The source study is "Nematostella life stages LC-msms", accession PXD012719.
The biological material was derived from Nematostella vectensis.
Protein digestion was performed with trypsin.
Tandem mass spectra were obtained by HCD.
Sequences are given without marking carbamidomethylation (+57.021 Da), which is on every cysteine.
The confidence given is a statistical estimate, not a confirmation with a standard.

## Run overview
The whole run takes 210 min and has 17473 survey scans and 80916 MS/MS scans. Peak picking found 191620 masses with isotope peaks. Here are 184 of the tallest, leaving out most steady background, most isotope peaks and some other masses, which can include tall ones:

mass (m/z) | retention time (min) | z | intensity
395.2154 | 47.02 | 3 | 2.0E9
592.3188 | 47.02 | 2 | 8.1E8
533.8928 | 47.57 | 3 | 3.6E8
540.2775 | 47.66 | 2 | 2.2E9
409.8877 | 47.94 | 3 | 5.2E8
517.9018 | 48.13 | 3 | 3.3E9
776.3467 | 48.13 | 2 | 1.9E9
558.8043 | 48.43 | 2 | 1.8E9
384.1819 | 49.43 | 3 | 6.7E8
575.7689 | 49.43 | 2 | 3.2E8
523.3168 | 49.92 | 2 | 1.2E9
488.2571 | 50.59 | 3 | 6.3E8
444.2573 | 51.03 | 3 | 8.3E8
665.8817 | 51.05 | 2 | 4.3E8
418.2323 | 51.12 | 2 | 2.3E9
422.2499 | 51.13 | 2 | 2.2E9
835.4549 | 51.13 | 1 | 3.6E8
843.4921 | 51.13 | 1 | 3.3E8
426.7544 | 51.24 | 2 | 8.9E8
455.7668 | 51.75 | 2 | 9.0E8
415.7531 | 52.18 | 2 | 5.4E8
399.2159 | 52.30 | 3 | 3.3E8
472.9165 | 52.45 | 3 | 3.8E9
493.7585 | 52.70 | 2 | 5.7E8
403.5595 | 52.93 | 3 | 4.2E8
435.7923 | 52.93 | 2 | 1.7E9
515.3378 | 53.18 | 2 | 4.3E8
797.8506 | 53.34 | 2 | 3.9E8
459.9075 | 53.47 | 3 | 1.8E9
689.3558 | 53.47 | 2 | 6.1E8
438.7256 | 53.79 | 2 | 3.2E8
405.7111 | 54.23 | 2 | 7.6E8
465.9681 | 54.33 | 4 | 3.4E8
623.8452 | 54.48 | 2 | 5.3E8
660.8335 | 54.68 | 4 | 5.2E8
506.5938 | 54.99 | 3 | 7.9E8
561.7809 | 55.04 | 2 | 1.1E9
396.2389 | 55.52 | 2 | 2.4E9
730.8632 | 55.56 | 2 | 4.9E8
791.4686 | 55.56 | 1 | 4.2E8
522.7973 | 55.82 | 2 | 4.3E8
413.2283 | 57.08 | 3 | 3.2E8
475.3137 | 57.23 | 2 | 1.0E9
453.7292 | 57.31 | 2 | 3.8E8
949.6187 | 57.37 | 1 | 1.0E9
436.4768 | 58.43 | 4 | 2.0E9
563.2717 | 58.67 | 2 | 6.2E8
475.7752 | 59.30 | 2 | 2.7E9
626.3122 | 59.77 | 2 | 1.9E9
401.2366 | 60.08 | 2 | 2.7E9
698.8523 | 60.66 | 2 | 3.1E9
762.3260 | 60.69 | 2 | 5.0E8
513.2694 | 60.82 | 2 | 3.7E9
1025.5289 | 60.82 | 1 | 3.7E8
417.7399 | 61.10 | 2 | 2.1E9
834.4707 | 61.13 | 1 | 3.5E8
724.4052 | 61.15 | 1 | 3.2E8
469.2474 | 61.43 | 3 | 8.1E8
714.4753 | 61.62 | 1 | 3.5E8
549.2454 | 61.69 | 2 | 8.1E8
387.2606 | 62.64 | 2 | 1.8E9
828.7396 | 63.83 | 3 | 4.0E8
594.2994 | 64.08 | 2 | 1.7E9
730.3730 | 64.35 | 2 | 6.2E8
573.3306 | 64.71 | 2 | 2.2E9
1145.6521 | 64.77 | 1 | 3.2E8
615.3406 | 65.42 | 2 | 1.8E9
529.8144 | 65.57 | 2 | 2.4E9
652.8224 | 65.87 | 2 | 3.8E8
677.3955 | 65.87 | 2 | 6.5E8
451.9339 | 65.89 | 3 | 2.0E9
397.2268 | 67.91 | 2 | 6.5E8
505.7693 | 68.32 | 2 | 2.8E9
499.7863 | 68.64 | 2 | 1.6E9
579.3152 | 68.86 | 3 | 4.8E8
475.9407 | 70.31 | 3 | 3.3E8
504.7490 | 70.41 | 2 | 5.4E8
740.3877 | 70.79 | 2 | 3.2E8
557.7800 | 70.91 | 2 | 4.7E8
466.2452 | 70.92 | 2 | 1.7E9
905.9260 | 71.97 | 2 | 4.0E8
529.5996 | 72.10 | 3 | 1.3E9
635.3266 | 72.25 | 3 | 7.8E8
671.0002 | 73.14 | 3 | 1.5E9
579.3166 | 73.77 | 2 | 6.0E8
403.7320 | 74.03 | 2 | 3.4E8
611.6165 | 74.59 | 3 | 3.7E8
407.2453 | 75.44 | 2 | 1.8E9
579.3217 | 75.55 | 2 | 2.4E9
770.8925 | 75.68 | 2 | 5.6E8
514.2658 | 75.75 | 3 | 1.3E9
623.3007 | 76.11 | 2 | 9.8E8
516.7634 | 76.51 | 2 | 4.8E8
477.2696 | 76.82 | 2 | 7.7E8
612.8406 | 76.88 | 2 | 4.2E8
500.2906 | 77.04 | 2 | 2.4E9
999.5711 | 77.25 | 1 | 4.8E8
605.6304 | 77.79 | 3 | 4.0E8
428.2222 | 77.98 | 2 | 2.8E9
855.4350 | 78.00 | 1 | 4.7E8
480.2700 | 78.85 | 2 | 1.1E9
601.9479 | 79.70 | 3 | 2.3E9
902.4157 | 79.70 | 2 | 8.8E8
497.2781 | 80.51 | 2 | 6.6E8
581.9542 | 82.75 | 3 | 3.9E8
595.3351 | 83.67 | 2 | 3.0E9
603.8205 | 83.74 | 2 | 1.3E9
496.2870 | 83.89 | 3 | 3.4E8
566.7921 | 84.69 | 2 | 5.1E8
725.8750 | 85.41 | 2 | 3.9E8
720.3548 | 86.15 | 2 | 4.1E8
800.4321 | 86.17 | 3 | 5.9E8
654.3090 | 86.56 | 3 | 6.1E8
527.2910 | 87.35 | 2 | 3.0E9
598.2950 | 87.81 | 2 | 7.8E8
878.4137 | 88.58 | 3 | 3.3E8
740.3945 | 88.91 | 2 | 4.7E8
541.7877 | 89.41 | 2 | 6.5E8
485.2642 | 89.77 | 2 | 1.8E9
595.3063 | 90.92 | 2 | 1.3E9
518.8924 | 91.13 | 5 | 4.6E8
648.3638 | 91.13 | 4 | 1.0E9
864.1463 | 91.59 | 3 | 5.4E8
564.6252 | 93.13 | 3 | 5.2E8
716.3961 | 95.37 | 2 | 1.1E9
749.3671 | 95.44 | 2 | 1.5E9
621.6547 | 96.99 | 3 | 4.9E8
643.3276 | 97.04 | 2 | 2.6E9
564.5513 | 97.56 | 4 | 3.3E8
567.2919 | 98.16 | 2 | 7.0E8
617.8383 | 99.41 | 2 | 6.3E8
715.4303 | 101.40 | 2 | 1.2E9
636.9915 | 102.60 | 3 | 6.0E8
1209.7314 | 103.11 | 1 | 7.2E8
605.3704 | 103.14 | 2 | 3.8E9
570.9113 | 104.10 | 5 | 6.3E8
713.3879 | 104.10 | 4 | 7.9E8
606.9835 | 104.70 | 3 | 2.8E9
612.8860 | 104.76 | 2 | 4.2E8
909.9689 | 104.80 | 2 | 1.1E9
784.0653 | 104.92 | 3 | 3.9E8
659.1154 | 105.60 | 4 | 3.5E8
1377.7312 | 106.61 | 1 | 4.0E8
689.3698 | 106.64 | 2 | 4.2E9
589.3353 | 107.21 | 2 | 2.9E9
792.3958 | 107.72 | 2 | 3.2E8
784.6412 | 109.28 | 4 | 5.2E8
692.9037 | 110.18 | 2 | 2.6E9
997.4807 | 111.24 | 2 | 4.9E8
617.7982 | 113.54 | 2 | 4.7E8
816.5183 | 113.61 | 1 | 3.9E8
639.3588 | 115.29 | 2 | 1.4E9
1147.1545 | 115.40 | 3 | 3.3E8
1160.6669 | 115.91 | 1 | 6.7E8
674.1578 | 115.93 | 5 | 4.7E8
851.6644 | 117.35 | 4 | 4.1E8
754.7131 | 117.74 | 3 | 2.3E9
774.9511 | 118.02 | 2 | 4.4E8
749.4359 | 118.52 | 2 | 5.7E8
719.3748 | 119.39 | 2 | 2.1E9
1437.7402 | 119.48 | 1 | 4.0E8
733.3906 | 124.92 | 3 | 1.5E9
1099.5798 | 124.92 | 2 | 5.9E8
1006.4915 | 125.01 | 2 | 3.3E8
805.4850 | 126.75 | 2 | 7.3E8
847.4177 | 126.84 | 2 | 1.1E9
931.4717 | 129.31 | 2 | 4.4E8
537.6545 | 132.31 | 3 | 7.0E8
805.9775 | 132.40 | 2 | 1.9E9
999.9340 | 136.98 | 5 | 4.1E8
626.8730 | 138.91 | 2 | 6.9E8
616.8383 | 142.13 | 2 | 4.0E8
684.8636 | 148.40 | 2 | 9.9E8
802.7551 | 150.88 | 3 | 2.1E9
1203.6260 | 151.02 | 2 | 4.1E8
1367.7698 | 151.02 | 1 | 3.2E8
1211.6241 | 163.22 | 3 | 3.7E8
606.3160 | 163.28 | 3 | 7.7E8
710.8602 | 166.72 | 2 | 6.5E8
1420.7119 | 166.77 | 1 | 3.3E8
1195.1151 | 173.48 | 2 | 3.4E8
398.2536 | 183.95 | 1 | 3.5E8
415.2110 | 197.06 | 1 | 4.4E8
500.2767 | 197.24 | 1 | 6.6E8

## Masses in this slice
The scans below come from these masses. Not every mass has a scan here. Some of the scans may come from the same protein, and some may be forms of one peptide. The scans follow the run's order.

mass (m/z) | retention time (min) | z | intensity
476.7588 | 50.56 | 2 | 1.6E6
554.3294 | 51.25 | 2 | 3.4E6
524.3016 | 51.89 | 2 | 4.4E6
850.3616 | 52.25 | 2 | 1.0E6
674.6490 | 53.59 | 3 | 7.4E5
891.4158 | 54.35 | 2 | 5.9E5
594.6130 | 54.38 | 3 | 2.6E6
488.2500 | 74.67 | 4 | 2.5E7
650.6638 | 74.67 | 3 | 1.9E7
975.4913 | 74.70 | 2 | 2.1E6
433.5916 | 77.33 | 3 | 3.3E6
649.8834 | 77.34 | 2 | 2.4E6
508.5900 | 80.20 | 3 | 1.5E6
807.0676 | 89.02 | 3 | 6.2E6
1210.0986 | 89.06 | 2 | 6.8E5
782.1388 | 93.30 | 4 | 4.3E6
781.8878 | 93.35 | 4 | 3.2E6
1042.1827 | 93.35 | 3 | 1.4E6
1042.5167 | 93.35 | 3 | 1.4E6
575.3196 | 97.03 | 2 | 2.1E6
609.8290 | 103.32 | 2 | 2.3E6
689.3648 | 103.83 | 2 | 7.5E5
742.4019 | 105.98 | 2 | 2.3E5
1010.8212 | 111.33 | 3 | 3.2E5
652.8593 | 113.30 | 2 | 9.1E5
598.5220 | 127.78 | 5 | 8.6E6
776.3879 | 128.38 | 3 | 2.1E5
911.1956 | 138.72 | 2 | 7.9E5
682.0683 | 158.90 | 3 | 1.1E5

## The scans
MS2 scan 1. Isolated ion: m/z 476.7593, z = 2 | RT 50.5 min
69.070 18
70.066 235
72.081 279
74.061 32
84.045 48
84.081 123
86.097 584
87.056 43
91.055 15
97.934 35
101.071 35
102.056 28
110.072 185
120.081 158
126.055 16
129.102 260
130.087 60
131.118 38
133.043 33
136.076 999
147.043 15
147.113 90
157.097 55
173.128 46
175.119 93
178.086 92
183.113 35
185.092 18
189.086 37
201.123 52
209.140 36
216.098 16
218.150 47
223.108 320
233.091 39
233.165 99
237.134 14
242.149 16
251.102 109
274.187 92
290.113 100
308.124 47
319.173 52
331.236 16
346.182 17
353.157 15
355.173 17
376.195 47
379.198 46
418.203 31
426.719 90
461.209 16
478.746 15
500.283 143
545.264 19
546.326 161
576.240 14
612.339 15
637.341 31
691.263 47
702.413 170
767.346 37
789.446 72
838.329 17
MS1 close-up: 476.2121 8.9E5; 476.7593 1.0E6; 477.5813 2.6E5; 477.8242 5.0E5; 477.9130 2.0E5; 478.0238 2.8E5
Peak annotations:
ion	m/z
immonium Y	136.076
immonium L/I	86.097
a2	223.108
immonium V	72.081
y1-H2O	129.102
y8	702.413
y6	546.326
immonium K-NH3	84.081
b2	251.102
b3-H2O	290.113
y1	147.113
y9	789.446
y1-NH3	130.087
GV internal	157.097
y2-NH3	201.123
b3	308.124
y2	218.150
b2-H2O	233.091
immonium T	74.061
y3	331.236
GGT internal	216.098
Possible identities:
1. YSGVGGTLAK [0.99]
From: Mitochondrial carrier protein (NEMVEDRAFT_v1g128500, A7SR69)

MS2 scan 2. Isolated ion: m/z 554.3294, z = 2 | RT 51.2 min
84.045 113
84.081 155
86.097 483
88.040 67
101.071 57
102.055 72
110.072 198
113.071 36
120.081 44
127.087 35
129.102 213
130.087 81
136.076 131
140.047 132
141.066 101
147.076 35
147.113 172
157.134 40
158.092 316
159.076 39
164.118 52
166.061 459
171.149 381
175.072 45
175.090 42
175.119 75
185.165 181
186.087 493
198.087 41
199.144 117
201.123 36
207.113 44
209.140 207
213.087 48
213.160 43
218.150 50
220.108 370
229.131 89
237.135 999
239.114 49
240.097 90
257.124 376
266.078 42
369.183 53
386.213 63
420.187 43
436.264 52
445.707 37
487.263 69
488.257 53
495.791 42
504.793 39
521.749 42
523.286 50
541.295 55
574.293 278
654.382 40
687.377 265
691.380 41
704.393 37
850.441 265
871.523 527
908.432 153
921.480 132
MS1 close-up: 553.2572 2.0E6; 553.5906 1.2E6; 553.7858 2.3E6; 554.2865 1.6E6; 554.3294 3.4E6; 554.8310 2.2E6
Peak annotations:
ion	m/z
b2	237.135
y9	871.523
immonium L/I	86.097
y1-H2O	129.102
a2	209.140
immonium H	110.072
y1	147.113
immonium K-NH3	84.081
y1-NH3	130.087
PSLATA internal	541.295
y9++	436.264
y2	218.150
y10-H2O++	495.791
y10++	504.793
y2-NH3	201.123
Possible identities:
1. VHPSLATAIAK [0.90]
From: Gamma-glutamyltransferase (NEMVEDRAFT_v1g100407, A7S179)

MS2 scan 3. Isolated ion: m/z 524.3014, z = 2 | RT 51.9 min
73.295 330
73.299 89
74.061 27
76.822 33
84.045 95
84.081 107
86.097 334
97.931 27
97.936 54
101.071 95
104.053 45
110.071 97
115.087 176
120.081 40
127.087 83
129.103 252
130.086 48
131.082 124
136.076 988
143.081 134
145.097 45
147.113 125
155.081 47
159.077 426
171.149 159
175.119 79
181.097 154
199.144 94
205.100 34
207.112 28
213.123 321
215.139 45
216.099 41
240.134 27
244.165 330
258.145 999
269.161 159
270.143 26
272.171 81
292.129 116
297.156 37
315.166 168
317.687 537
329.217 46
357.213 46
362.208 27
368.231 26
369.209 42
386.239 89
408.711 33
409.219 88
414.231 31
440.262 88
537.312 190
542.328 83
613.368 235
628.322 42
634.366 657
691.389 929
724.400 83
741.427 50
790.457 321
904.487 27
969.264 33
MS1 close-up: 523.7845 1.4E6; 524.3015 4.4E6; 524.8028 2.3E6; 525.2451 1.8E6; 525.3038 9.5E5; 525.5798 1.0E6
Peak annotations:
ion	m/z
b3	258.145
y7	691.389
y6	634.366
y6++	317.687
b2	159.077
y8	790.457
y5	537.312
VV-CO internal	171.149
y5++	269.161
a2	131.082
VV internal	199.144
a5	386.239
y4	440.262
GP-CO internal	127.087
y2	272.171
y1	175.119
GP internal	155.081
b4	357.213
a4	329.217
b5	414.231
b3-H2O	240.134
Possible identities:
1. SAVVGPPPAPR [0.99]
From: Gamma-glutamyltransferase (NEMVEDRAFT_v1g100407, A7S179)

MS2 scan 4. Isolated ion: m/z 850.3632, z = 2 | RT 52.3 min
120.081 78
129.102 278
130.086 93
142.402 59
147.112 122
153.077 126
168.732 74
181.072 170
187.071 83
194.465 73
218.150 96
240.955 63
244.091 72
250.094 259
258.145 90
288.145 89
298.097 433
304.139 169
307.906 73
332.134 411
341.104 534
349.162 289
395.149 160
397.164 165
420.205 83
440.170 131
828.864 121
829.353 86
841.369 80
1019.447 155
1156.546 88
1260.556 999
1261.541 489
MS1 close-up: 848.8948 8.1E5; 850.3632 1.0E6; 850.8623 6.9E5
Peak annotations: no assignments
Possible identities: unknown

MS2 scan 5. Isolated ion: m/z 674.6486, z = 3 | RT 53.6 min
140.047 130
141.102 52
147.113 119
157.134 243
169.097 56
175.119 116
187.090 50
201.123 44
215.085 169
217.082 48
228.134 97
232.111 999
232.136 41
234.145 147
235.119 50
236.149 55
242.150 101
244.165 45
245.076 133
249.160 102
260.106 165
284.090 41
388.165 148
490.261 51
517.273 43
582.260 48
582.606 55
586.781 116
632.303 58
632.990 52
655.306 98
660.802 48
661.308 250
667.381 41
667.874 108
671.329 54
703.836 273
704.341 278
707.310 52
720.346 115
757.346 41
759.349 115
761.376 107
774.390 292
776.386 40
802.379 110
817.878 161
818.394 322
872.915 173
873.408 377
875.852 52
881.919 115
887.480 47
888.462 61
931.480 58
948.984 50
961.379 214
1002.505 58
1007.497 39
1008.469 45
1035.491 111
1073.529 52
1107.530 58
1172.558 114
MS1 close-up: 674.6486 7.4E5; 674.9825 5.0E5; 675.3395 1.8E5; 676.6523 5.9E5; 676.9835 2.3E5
Peak annotations:
ion	m/z
a2	232.111
y15-NH3++	873.408
y12++ isotope	704.341
y12++	703.836
y15-H2O++	872.915
b2	260.106
b3	388.165
y2	234.145
y1	147.113
y10++	586.781
y13-H2O++	759.349
y15++	881.919
y10	1172.558
y9	1035.491
y11++	655.306
VQ internal	228.134
PH internal	235.119
Possible identities:
1. CVQVEPHHGEVWCAVSK [0.99]
From: Pre-mRNA-processing factor 6 (NEMVEDRAFT_v1g130381, A7SSX5)

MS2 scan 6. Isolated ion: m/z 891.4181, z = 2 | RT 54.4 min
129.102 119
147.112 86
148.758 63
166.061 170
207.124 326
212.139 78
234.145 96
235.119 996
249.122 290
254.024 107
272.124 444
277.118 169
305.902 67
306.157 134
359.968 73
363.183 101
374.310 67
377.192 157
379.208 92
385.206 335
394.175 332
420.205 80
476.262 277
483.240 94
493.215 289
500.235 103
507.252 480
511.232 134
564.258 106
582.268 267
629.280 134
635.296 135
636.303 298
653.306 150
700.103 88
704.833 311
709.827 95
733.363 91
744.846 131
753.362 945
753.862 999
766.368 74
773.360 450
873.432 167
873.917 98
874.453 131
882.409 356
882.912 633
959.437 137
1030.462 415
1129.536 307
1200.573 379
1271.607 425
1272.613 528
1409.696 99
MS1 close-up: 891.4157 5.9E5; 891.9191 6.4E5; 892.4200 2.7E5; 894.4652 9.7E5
Peak annotations:
ion	m/z
y14++ isotope	753.862
PH internal	235.119
y14++	753.362
precursor-NH3++	882.912
y12 isotope	1272.613
y4	507.252
y6	773.360
y12	1271.607
y9	1030.462
y11	1200.573
precursor-H2O++	882.409
y3	394.175
PH-CO internal	207.124
y13++	704.833
y10	1129.536
y5	636.303
a2	249.122
b4-H2O	493.215
PHAAV internal	476.262
b5	582.268
b2	277.118
PHAA internal	377.192
b6	653.306
y8	959.437
b6-H2O	635.296
b12-H2O++	629.280
PHA internal	306.157
b4	511.232
y14-NH3++	744.846
y1-H2O	129.102
b5-H2O	564.258
y2	234.145
HAAV internal	379.208
y1	147.112
Possible identities:
1. EFPHAAVAADHELCSK [0.99]
From: Gamma-glutamyltransferase (NEMVEDRAFT_v1g100407, A7S179)

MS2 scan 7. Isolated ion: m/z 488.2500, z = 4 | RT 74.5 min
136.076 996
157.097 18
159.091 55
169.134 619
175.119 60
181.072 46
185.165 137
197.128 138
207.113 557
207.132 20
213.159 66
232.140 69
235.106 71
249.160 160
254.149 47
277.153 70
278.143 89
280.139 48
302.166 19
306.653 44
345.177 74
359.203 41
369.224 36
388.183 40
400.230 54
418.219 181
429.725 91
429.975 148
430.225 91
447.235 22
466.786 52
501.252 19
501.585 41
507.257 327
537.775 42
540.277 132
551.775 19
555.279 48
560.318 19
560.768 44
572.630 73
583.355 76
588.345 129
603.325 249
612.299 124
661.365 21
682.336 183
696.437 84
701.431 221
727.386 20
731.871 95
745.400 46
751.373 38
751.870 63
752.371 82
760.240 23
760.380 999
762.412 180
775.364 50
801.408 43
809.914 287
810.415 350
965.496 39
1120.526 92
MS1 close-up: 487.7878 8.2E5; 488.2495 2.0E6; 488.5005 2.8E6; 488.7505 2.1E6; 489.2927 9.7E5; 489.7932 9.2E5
Peak annotations:
ion	m/z
y13++	760.380
immonium Y	136.076
PV-CO internal	169.134
a2	207.113
y14++ isotope	810.415
y13+++	507.257
y14++	809.914
y11++	682.336
y3	418.219
y15++++ isotope	429.975
PV internal	197.128
y14+++	540.277
y5	612.299
y12++	731.871
y9	1120.526
y15++++ 2nd isotope	430.225
y15++++	429.725
y4++	278.143
y13-NH3++ isotope	752.371
y15+++	572.630
b2	235.106
y2	232.140
y13-NH3++	751.870
y1	175.119
immonium W	159.091
GVSR internal	400.230
y6	775.364
y4	555.279
PVG internal	254.149
y9++	560.768
y5++	306.653
y14-NH3++	801.408
y6++	388.183
y13-H2O++	751.373
VG internal	157.097
Possible identities:
1. AYPVGVSRPFTYGHWGR [0.99]
From: Protein DD3-3 (NEMVEDRAFT_v1g100529, A7S197)

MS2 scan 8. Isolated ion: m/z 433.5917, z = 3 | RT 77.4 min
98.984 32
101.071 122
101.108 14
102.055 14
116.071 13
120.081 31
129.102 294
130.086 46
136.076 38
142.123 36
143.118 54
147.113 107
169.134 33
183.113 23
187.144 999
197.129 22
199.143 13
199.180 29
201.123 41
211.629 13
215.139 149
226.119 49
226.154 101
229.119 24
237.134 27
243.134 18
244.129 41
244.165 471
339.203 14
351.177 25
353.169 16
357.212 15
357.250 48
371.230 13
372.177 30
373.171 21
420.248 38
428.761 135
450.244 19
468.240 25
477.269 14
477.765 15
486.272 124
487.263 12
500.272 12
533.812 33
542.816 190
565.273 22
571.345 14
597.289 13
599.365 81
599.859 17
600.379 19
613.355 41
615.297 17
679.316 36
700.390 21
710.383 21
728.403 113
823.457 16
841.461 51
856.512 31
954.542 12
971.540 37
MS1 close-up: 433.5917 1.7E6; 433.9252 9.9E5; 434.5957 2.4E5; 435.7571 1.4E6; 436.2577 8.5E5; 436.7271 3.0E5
Peak annotations:
ion	m/z
a2	187.144
y2	244.165
y1-H2O	129.102
y9++	542.816
b2	215.139
y7++	428.761
y8++	486.272
y1	147.113
y2-H2O	226.154
y3	357.250
y1-NH3	130.086
LD-CO internal	201.123
DK internal	244.129
y7-NH3++	420.248
y8	971.540
y9-H2O++	533.812
y7	856.512
EIE internal	372.177
LD internal	229.119
b2-H2O	197.129
DKE internal	373.171
b6	700.390
EI internal	243.134
LDK internal	357.212
y8-NH3++	477.765
immonium K	101.108
b5	571.345
y8-H2O++	477.269
immonium E	102.055
KEI internal	371.230
KEIE internal	500.272
Possible identities:
1. TLLDKEIEIPK [0.99]
From: Reticulon-like protein (NEMVEDRAFT_v1g139520, A7SZV0)

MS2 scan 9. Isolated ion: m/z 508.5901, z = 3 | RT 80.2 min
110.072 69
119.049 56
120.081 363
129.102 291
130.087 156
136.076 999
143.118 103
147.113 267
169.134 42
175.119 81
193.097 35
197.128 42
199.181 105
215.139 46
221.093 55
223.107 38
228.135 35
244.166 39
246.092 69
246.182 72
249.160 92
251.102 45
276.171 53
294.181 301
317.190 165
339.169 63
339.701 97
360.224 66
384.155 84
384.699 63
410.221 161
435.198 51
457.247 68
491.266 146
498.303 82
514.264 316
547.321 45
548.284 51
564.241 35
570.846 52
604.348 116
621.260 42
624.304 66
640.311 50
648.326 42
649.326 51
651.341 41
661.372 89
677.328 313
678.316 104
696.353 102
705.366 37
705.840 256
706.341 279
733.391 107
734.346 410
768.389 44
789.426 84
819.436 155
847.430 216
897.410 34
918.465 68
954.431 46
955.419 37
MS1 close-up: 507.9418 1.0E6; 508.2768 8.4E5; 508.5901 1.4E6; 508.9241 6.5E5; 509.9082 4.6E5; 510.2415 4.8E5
Peak annotations:
ion	m/z
immonium Y	136.076
b6	734.346
immonium F	120.081
y4	514.264
b5	677.328
y2	294.181
y1-H2O	129.102
y11++ isotope	706.341
y1	147.113
y11++	705.840
b7	847.430
y1-NH3	130.087
a7	819.436
a2	249.160
YGY internal	384.155
y3	457.247
y10++	624.304
b5++	339.169
YG internal	221.093
y2-H2O	276.171
YRD internal	435.198
a5	649.326
b4	548.284
YRDE internal	564.241
YG-CO internal	193.097
Possible identities:
1. IYRDEGLYGYFK [0.99]
From: Mitochondrial carrier protein (NEMVEDRAFT_v1g128500, A7SR69)

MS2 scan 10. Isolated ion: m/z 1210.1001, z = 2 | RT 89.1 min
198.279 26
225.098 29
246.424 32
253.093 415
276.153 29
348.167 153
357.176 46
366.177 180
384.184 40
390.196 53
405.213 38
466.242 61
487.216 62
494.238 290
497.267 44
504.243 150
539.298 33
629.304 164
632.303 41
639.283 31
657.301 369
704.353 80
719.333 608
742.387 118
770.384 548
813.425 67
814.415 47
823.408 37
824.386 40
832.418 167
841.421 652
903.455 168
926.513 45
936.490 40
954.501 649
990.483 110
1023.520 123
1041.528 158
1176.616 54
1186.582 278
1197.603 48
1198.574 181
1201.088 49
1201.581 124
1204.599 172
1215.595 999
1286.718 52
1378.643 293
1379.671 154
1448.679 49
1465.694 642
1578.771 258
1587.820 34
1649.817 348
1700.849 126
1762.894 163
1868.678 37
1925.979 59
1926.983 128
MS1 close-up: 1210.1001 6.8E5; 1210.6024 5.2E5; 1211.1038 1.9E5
Peak annotations:
ion	m/z
y11	1215.595
b7	841.421
b8	954.501
y13	1465.694
y6	719.333
b6	770.384
b2	253.093
b5	657.301
y15	1649.817
y12	1378.643
b4	494.238
b10-H2O	1186.582
y14	1578.771
y11-NH3	1198.574
b3	366.177
b10	1204.599
y8	903.455
y7	832.418
a5	629.304
y16	1762.894
b9	1041.528
b3-H2O	348.167
y4	504.243
y17 isotope	1926.983
b15	1700.849
precursor-NH3++	1201.581
b9-H2O	1023.520
a6	742.387
y9	990.483
a7	813.425
y4-NH3	487.216
a4	466.242
y17	1925.979
y3	390.196
y13-NH3	1448.679
precursor-H2O++	1201.088
y11-H2O	1197.603
y7-H2O	814.415
DLQ internal	357.176
a8	926.513
y5	632.303
b8-H2O	936.490
b7-NH3	824.386
LQY internal	405.213
b7-H2O	823.408
b5-H2O	639.283
y2	276.153
a2	225.098
Possible identities:
1. HDLQYLAISYPQSAISQNNEK [0.99]
From: Protein DD3-3 (NEMVEDRAFT_v1g100529, A7S197)

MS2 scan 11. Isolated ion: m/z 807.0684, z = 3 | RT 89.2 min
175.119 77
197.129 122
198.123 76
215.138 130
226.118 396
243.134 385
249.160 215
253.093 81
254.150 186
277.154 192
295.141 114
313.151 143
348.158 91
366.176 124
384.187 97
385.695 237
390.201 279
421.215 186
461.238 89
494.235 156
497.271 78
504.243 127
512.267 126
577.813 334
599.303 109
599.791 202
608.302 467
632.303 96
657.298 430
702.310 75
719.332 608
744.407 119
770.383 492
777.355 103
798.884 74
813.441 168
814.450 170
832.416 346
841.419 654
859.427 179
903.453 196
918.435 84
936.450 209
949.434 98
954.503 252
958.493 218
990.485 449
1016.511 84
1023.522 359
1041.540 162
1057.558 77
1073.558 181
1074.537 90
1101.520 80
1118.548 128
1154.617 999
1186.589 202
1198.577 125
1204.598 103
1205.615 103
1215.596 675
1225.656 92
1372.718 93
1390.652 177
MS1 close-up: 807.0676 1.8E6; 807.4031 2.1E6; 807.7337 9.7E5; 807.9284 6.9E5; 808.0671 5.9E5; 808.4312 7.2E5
The same neutral mass as scan 10, in a different charge state and at about the same time. Recurring here: scan 10's y3, y4, y5, y6, y7, y8, y9 and y11.
Peak annotations:
ion	m/z
y11	1215.596
b7	841.419
y6	719.332
b6	770.383
y11++	608.302
y9	990.485
b5	657.298
PQ internal	226.118
b9-H2O	1023.522
y7	832.416
y3	390.201
b8	954.503
b6++	385.695
YL-CO internal	249.160
y11-NH3++	599.791
b10-H2O	1186.589
y8	903.453
YL internal	277.154
b7++	421.215
b9	1041.540
b4	494.235
PQS internal	313.151
y10	1118.548
y4	504.243
b9-H2O++	512.267
y11-NH3	1198.577
b3	366.176
PQS-H2O internal	295.141
y11-H2O++	599.303
b10	1204.598
PQSA internal	384.187
y5	632.303
SYP internal	348.158
ISYP internal	461.238
b2	253.093
y10-NH3	1101.520
PQSAI internal	497.271
PQ-CO internal	198.123
y6-NH3	702.310
Possible identities:
1. HDLQYLAISYPQSAISQNNEK [0.99]
From: Protein DD3-3 (NEMVEDRAFT_v1g100529, A7S197)

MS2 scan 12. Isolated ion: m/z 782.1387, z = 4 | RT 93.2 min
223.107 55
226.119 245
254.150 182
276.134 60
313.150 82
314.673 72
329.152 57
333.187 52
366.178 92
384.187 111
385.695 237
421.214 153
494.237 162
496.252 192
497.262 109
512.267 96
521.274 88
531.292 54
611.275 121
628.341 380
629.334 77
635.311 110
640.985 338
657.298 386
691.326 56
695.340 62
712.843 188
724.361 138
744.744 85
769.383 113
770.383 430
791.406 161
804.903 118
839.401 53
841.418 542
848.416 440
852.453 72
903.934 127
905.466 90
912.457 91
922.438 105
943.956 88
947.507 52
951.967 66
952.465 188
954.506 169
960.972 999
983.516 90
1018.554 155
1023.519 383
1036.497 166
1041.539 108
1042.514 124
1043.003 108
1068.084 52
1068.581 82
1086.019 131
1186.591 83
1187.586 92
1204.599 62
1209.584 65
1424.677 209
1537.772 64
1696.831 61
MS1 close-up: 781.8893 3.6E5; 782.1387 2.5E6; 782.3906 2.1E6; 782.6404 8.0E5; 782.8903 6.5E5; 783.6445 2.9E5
Peak annotations:
ion	m/z
y17++	960.972
b7	841.418
y15++	848.416
b6	770.383
b5	657.298
b9-H2O	1023.519
y17+++	640.985
PQ internal	226.119
b6++	385.695
y12	1424.677
y4	496.252
y12++	712.843
y17-NH3++	952.465
b8	954.506
b4	494.237
b7++	421.214
y6	724.361
y19++	1086.019
y16-NH3++	903.934
y18++	1042.514
y5	611.275
y14++	804.903
y13++	769.383
PQSA internal	384.187
b9	1041.539
b9-H2O++	512.267
b3	366.178
b10-H2O isotope	1187.586
b9++	521.274
b10-H2O	1186.591
PQS internal	313.150
y7	852.453
y17-H2O++	951.967
y10	1209.584
y13	1537.772
y18+++	695.340
b10	1204.599
b5++	329.152
y3	333.187
Possible identities:
1. HDLQYLAISYPQSAISQNNEKLDYTGR as its M+1 isotope [0.99]
From: Protein DD3-3 (NEMVEDRAFT_v1g100529, A7S197)

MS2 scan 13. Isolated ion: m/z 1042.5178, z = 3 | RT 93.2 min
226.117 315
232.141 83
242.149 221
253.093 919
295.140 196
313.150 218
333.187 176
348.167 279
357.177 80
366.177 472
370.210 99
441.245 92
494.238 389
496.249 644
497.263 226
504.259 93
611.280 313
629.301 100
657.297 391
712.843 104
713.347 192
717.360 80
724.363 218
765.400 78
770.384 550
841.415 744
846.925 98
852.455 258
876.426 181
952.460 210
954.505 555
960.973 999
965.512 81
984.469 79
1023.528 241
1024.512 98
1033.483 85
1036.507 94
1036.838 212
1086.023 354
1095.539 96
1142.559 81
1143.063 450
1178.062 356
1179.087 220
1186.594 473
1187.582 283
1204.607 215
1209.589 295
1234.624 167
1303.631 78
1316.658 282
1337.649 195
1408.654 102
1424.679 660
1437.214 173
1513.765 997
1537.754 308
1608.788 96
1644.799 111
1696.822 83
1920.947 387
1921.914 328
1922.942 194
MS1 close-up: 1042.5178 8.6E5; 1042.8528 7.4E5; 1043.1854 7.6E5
Peak annotations:
ion	m/z
y17++	960.973
b2	253.093
b7	841.415
y12	1424.679
y4	496.249
b8	954.505
b6	770.384
b10-H2O	1186.594
b3	366.177
y20++ isotope	1143.063
b5	657.297
b4	494.238
y17	1920.947
y19++	1086.023
PQ internal	226.117
y5	611.280
y13	1537.754
y10	1209.589
b10-NH3	1187.582
b3-H2O	348.167
y7	852.455
b9-H2O	1023.528
LQ internal	242.149
PQS internal	313.150
y6	724.363
b10	1204.607
precursor-NH3+++ isotope	1036.838
y17-NH3++	952.460
PQS-H2O internal	295.140
y11	1337.649
y12++ isotope	713.347
y3	333.187
y22++	1234.624
y12++	712.843
a5	629.301
b9-NH3	1024.512
y9	1095.539
y14	1608.788
precursor-NH3+++	1036.507
y2	232.141
y20++	1142.559
DLQ internal	357.177
Possible identities:
1. HDLQYLAISYPQSAISQNNEKLDYTGR as its M+1 isotope [0.99]
From: Protein DD3-3 (NEMVEDRAFT_v1g100529, A7S197)

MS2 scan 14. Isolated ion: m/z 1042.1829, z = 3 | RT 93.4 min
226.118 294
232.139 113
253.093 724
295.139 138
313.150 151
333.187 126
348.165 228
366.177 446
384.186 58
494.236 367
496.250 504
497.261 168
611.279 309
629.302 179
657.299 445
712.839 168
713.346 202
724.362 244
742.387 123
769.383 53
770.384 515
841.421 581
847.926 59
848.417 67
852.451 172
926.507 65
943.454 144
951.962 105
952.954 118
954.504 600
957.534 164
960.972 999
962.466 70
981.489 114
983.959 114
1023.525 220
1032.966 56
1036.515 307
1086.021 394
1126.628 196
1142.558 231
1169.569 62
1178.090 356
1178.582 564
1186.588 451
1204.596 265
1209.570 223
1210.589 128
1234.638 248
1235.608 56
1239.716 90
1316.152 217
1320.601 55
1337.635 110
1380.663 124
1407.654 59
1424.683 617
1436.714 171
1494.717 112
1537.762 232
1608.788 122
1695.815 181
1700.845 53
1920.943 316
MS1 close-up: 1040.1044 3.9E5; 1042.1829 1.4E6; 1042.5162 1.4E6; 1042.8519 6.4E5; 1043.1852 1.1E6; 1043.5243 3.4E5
Relative to scan 10, the neutral mass is about 705.34 Da heavier. Shared peaks include that scan's b3, b4, b5, b6, b7, b8, b10 and b15. Shifted by that mass: scan 10's y2 to 981.489 (y8 here), y4 to 1209.570 (y10 here), y5 to 1337.635 (y11 here), y6 to 1424.683 (y12 here), y7 to 1537.762 (y13 here).
Peak annotations:
ion	m/z
y17++	960.972
b2	253.093
y12	1424.683
b8	954.504
b7	841.421
y21++ isotope	1178.582
b6	770.384
y4	496.250
b10-H2O	1186.588
b3	366.177
b5	657.299
y19++	1086.021
b4	494.236
y21++	1178.090
y17	1920.943
y5	611.279
precursor-NH3+++	1036.515
PQ internal	226.118
b10	1204.596
y22++	1234.638
y6	724.362
y13	1537.762
y20++	1142.558
b3-H2O	348.165
y10	1209.570
b9-H2O	1023.525
y23++	1316.152
y12++ isotope	713.346
y15	1695.815
a5	629.302
y7	852.451
y25++	1436.714
y12++	712.839
PQS internal	313.150
PQS-H2O internal	295.139
y3	333.187
a6	742.387
y14	1608.788
y8	981.489
y2	232.139
y11	1337.635
y17-H2O++	951.962
y15++	848.417
a8	926.507
y21-NH3++	1169.569
y12-NH3	1407.654
PQSA internal	384.186
y11-NH3	1320.601
y13++	769.383
b15	1700.845
Possible identities:
1. HDLQYLAISYPQSAISQNNEKLDYTGR [0.99]
From: Protein DD3-3 (NEMVEDRAFT_v1g100529, A7S197)

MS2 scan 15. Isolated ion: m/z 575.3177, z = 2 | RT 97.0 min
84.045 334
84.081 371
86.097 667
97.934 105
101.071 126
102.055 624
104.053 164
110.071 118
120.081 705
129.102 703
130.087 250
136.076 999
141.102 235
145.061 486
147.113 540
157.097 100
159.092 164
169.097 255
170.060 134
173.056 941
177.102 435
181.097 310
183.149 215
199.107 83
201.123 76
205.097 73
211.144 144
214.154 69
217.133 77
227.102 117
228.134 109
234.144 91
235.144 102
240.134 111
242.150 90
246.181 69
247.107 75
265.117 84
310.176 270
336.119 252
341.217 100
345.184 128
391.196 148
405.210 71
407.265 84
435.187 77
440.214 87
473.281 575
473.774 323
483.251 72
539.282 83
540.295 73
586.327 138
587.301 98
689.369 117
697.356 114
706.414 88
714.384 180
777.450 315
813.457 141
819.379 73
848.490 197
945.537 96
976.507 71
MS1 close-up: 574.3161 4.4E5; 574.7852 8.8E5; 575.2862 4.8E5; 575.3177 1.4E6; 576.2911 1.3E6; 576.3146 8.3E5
Peak annotations:
ion	m/z
immonium F	120.081
y1-H2O	129.102
immonium L/I	86.097
immonium E	102.055
y1	147.113
a2	177.102
immonium K-NH3	84.081
immonium E-H2O	84.045
y7	777.450
y1-NH3	130.087
y8	848.490
PAA internal	240.134
y9	945.537
y6	706.414
PAAEA internal	440.214
y3	407.265
PAAEAV internal	539.282
b2	205.097
Possible identities:
1. GFPAAEAVFLK [0.99]
From: Hsp70-binding protein 1 (NEMVEDRAFT_v1g237262, A7SHD1)

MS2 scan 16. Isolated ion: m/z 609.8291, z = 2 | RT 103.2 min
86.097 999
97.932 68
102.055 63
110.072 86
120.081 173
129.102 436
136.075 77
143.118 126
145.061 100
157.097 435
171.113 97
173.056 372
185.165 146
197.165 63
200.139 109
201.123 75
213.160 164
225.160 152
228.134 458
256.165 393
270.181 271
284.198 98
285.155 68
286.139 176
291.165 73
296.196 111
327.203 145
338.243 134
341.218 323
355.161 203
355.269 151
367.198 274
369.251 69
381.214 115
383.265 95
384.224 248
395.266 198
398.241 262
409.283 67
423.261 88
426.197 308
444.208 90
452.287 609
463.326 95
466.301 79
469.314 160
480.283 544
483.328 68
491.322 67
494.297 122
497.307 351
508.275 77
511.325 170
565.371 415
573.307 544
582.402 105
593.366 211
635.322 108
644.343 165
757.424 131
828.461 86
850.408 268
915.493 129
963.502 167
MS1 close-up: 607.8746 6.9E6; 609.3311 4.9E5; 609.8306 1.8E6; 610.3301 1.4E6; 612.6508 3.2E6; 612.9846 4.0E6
Peak annotations:
ion	m/z
immonium L/I	86.097
a1	129.102
b1	157.097
b2	256.165
y8	850.408
y9	963.502
y6	635.322
y3	291.165
b3	369.251
Possible identities:
1. [Carbamyl]-LVLSQACLGSK [0.55]
From: Nucleophosmin (NEMVEDRAFT_v1g241784, A7RZK8), if the peptide is right

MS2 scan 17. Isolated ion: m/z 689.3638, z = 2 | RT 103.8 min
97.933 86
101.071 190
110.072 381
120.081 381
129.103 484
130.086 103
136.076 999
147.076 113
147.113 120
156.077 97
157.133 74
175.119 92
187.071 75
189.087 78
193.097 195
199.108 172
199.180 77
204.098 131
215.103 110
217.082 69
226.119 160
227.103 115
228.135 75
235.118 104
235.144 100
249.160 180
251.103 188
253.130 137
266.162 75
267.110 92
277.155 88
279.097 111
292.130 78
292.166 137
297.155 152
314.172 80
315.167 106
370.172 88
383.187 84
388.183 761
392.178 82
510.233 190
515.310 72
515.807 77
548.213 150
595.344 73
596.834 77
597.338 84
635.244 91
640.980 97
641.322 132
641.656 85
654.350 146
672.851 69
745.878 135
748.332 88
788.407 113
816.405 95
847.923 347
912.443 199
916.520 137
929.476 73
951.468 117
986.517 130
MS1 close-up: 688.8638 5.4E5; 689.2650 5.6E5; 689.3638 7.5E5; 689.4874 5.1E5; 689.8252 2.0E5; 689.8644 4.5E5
Peak annotations:
ion	m/z
immonium Y	136.076
immonium Q	101.071
y8	951.468
y7	788.407
b2	215.103
y1	175.119
b3	314.172
Possible identities:
1. DVVLYGMPQLSR [0.50]
From: Dual serine/threonine and tyrosine protein kinase (NEMVEDRAFT_v1g241055, A7RVW1), if the peptide is right

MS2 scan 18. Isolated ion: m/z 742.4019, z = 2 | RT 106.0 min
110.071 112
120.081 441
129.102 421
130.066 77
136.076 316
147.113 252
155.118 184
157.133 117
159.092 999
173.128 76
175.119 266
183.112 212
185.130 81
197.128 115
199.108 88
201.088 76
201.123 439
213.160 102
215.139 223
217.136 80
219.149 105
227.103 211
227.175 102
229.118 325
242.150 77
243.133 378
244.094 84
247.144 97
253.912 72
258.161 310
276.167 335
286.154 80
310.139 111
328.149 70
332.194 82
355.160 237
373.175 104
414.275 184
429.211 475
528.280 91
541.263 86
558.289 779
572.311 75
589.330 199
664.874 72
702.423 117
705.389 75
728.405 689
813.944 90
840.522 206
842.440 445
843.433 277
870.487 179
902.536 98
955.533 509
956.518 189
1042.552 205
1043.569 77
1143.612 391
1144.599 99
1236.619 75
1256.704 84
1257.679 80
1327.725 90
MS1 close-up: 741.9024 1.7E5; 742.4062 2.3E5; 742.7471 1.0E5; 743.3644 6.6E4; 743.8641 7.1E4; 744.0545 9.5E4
Peak annotations:
ion	m/z
immonium W	159.092
y5	558.289
y9	955.533
b3	429.211
y8	842.440
y1-H2O	129.102
b2	243.133
y1	147.113
a2	215.139
b4	528.280
y5-NH3	541.263
y3	332.194
Possible identities:
1. LEWVLGNIPEANK as its M+1 isotope [0.99]
From: Pre-mRNA-processing factor 6 (NEMVEDRAFT_v1g130381, A7SSX5)

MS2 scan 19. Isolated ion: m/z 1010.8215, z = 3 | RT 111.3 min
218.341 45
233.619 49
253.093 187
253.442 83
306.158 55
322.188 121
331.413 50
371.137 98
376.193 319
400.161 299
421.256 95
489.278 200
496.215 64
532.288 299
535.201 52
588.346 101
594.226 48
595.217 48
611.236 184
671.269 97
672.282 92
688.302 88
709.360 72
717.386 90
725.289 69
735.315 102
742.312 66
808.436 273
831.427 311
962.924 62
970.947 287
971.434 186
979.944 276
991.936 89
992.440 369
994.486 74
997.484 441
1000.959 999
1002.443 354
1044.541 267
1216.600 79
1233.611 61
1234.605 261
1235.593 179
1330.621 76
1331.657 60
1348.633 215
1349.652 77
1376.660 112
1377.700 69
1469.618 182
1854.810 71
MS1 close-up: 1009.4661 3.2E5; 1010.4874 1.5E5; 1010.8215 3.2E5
Peak annotations: no assignments
Possible identities: not identified

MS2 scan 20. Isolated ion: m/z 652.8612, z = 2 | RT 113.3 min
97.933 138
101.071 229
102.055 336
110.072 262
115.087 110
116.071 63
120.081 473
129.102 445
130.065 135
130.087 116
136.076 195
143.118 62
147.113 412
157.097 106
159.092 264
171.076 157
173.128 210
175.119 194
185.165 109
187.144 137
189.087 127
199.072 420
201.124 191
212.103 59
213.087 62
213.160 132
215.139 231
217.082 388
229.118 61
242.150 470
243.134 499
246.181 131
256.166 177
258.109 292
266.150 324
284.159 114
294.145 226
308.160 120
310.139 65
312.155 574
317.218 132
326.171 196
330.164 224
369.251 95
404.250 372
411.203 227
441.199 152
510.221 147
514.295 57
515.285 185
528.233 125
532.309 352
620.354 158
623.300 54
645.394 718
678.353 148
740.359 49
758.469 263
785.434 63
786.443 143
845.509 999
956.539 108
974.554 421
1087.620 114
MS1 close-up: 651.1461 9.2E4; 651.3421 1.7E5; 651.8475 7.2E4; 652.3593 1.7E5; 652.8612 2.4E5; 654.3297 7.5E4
Peak annotations:
ion	m/z
y8	845.509
y6	645.394
b3-H2O	312.155
LE internal	243.134
LQ internal	242.150
y1-H2O	129.102
y9	974.554
b2-H2O	199.072
y1	147.113
b2	217.082
y4	404.250
y5	532.309
a1	102.055
LE-CO internal	215.139
immonium Q	101.071
b3	330.164
SL-CO internal	173.128
SL internal	201.124
y5-NH3	515.285
b4-H2O	441.199
y3	317.218
y2	246.181
a2	189.087
b5-H2O	528.233
y1-NH3	130.087
y9-H2O	956.539
y5-H2O	514.295
Possible identities:
1. ESLESLLQSAVK as its M+1 isotope [0.99]
From: Pre-mRNA-processing factor 6 (NEMVEDRAFT_v1g130381, A7SSX5)

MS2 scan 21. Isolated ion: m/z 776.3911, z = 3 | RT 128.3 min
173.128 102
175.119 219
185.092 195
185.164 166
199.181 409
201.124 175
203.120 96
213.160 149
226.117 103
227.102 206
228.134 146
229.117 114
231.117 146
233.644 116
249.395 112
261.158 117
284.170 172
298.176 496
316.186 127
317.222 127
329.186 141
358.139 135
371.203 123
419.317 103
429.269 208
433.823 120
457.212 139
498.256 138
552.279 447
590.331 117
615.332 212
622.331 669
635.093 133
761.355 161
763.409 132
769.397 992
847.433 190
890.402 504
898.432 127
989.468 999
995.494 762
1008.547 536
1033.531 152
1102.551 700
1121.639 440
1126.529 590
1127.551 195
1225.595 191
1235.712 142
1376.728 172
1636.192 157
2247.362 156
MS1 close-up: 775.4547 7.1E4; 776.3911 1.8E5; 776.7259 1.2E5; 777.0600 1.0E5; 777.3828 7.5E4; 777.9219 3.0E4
Peak annotations:
ion	m/z
y8	989.468
b6	769.397
b8	995.494
y9	1102.551
b5	622.331
b9	1126.529
y7	890.402
PE internal	227.102
b10	1225.595
VE-CO internal	201.124
y2	284.170
VL-CO internal	185.164
y6	761.355
VL internal	213.160
MV internal	231.117
PEMV internal	457.212
b8++	498.256
y3	371.203
LF internal	261.158
VE internal	229.117
MV-CO internal	203.120
Possible identities:
1. [Carbamyl]-LHSQLFPEMVLVEENFSHK [0.75]
From: Gamma-glutamyltransferase (NEMVEDRAFT_v1g100407, A7S179), if the peptide is right

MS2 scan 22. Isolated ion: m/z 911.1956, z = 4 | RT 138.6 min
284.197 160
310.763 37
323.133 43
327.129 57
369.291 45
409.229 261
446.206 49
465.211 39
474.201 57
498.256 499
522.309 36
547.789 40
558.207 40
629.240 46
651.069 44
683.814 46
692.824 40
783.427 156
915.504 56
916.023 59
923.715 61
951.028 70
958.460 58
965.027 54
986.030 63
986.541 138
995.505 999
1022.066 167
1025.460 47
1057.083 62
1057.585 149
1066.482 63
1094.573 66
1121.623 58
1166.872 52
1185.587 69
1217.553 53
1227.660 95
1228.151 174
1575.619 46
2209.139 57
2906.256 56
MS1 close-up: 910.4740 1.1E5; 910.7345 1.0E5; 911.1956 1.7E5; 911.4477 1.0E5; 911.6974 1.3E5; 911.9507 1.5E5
Peak annotations:
ion	m/z
y8	995.505
y8++	498.256
y3	409.229
b3	284.197
y6	783.427
y9	1094.573
PDN internal	327.129
PDNF internal	474.201
b21++	1217.553
y9++	547.789
y4	522.309
Possible identities:
1. LGIIYNDQLADSMNHWVNEYGLVPDNFLPHR as its M+1 isotope [0.50]
From: Gamma-glutamyltransferase (NEMVEDRAFT_v1g100407, A7S179), if the peptide is right

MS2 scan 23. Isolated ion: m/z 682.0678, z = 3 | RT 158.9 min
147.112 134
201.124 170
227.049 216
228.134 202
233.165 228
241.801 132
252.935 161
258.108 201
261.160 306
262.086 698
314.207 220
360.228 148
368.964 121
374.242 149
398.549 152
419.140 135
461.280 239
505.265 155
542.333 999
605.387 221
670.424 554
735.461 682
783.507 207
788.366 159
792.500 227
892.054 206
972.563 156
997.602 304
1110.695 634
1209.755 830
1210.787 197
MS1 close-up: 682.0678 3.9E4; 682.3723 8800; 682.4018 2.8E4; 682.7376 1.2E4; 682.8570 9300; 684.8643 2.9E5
Peak annotations:
ion	m/z
y5	542.333
y11	1209.755
b2	262.086
y13++	735.461
y10	1110.695
y6	670.424
IF internal	261.160
y9	997.602
IF-CO internal	233.165
y11++	605.387
SLI internal	314.207
y7	783.507
y16++	892.054
SL internal	201.124
LIF internal	374.242
FIV internal	360.228
y1	147.112
Possible identities:
1. TCSLIFIVLDVLKPLGQK [0.99]
From: Developmentally-regulated GTP-binding protein 1 (NEMVEDRAFT_v1g208563, A7S8U7)

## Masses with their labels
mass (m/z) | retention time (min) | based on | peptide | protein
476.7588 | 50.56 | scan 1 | YSGVGGTLAK | Mitochondrial carrier protein (A7SR69)
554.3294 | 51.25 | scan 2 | VHPSLATAIAK | Gamma-glutamyltransferase (A7S179)
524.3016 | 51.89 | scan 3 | SAVVGPPPAPR | Gamma-glutamyltransferase (A7S179)
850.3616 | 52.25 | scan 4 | not assigned | -
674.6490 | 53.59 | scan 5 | CVQVEPHHGEVWCAVSK | Pre-mRNA-processing factor 6 (A7SSX5)
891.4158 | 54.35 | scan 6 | EFPHAAVAADHELCSK | Gamma-glutamyltransferase (A7S179)
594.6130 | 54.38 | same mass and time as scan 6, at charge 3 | EFPHAAVAADHELCSK | Gamma-glutamyltransferase (A7S179)
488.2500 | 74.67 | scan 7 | AYPVGVSRPFTYGHWGR | Protein DD3-3 (A7S197)
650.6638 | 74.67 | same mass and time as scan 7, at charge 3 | AYPVGVSRPFTYGHWGR | Protein DD3-3 (A7S197)
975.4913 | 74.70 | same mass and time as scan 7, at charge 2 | AYPVGVSRPFTYGHWGR | Protein DD3-3 (A7S197)
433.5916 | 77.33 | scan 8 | TLLDKEIEIPK | Reticulon-like protein (A7SZV0)
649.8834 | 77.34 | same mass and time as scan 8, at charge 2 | TLLDKEIEIPK | Reticulon-like protein (A7SZV0)
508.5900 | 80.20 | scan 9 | IYRDEGLYGYFK | Mitochondrial carrier protein (A7SR69)
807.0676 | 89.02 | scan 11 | HDLQYLAISYPQSAISQNNEK | Protein DD3-3 (A7S197)
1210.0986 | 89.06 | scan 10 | HDLQYLAISYPQSAISQNNEK | Protein DD3-3 (A7S197)
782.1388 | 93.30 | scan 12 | HDLQYLAISYPQSAISQNNEKLDYTGR as its M+1 isotope | Protein DD3-3 (A7S197)
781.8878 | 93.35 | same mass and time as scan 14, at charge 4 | HDLQYLAISYPQSAISQNNEKLDYTGR | Protein DD3-3 (A7S197)
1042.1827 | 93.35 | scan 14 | HDLQYLAISYPQSAISQNNEKLDYTGR | Protein DD3-3 (A7S197)
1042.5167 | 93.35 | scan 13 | HDLQYLAISYPQSAISQNNEKLDYTGR as its M+1 isotope | Protein DD3-3 (A7S197)
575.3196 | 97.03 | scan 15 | GFPAAEAVFLK | Hsp70-binding protein 1 (A7SHD1)
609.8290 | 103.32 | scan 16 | [Carbamyl]-LVLSQACLGSK (uncertain) | Nucleophosmin (A7RZK8), if the peptide is right
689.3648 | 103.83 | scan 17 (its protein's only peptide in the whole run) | DVVLYGMPQLSR (uncertain) | Dual serine/threonine and tyrosine protein kinase (A7RVW1), if the peptide is right (rests on one peptide)
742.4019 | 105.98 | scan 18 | LEWVLGNIPEANK as its M+1 isotope | Pre-mRNA-processing factor 6 (A7SSX5)
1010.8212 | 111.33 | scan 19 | not assigned | -
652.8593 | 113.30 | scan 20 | ESLESLLQSAVK as its M+1 isotope | Pre-mRNA-processing factor 6 (A7SSX5)
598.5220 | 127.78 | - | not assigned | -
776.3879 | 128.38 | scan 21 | [Carbamyl]-LHSQLFPEMVLVEENFSHK (uncertain) | Gamma-glutamyltransferase (A7S179), if the peptide is right
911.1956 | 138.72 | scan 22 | LGIIYNDQLADSMNHWVNEYGLVPDNFLPHR as its M+1 isotope (only a guess) | Gamma-glutamyltransferase (A7S179), if the peptide is right
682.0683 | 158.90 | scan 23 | TCSLIFIVLDVLKPLGQK | Developmentally-regulated GTP-binding protein 1 (A7S8U7)

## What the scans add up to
- Scans 1 and 9: 2 peptides of Mitochondrial carrier protein (NEMVEDRAFT_v1g128500, A7SR69). These scans cover residues 34-55 of its 291 residues.
- Scans 2, 3 and 6: 3 peptides of Gamma-glutamyltransferase (NEMVEDRAFT_v1g100407, A7S179). These scans cover residues 23-49 and 162-172 of its 561 residues. Scans 21 and 22 may belong here too.
- Scans 5, 18 and 20: 3 peptides of Pre-mRNA-processing factor 6 (NEMVEDRAFT_v1g130381, A7SSX5). These scans cover residues 583-594, 676-688 and 893-909 of its 935 residues.
- Scans 7, 10, 11, 12, 13 and 14: 3 peptides of Protein DD3-3 (NEMVEDRAFT_v1g100529, A7S197). These scans cover residues 459-475 and 492-518 of its 555 residues.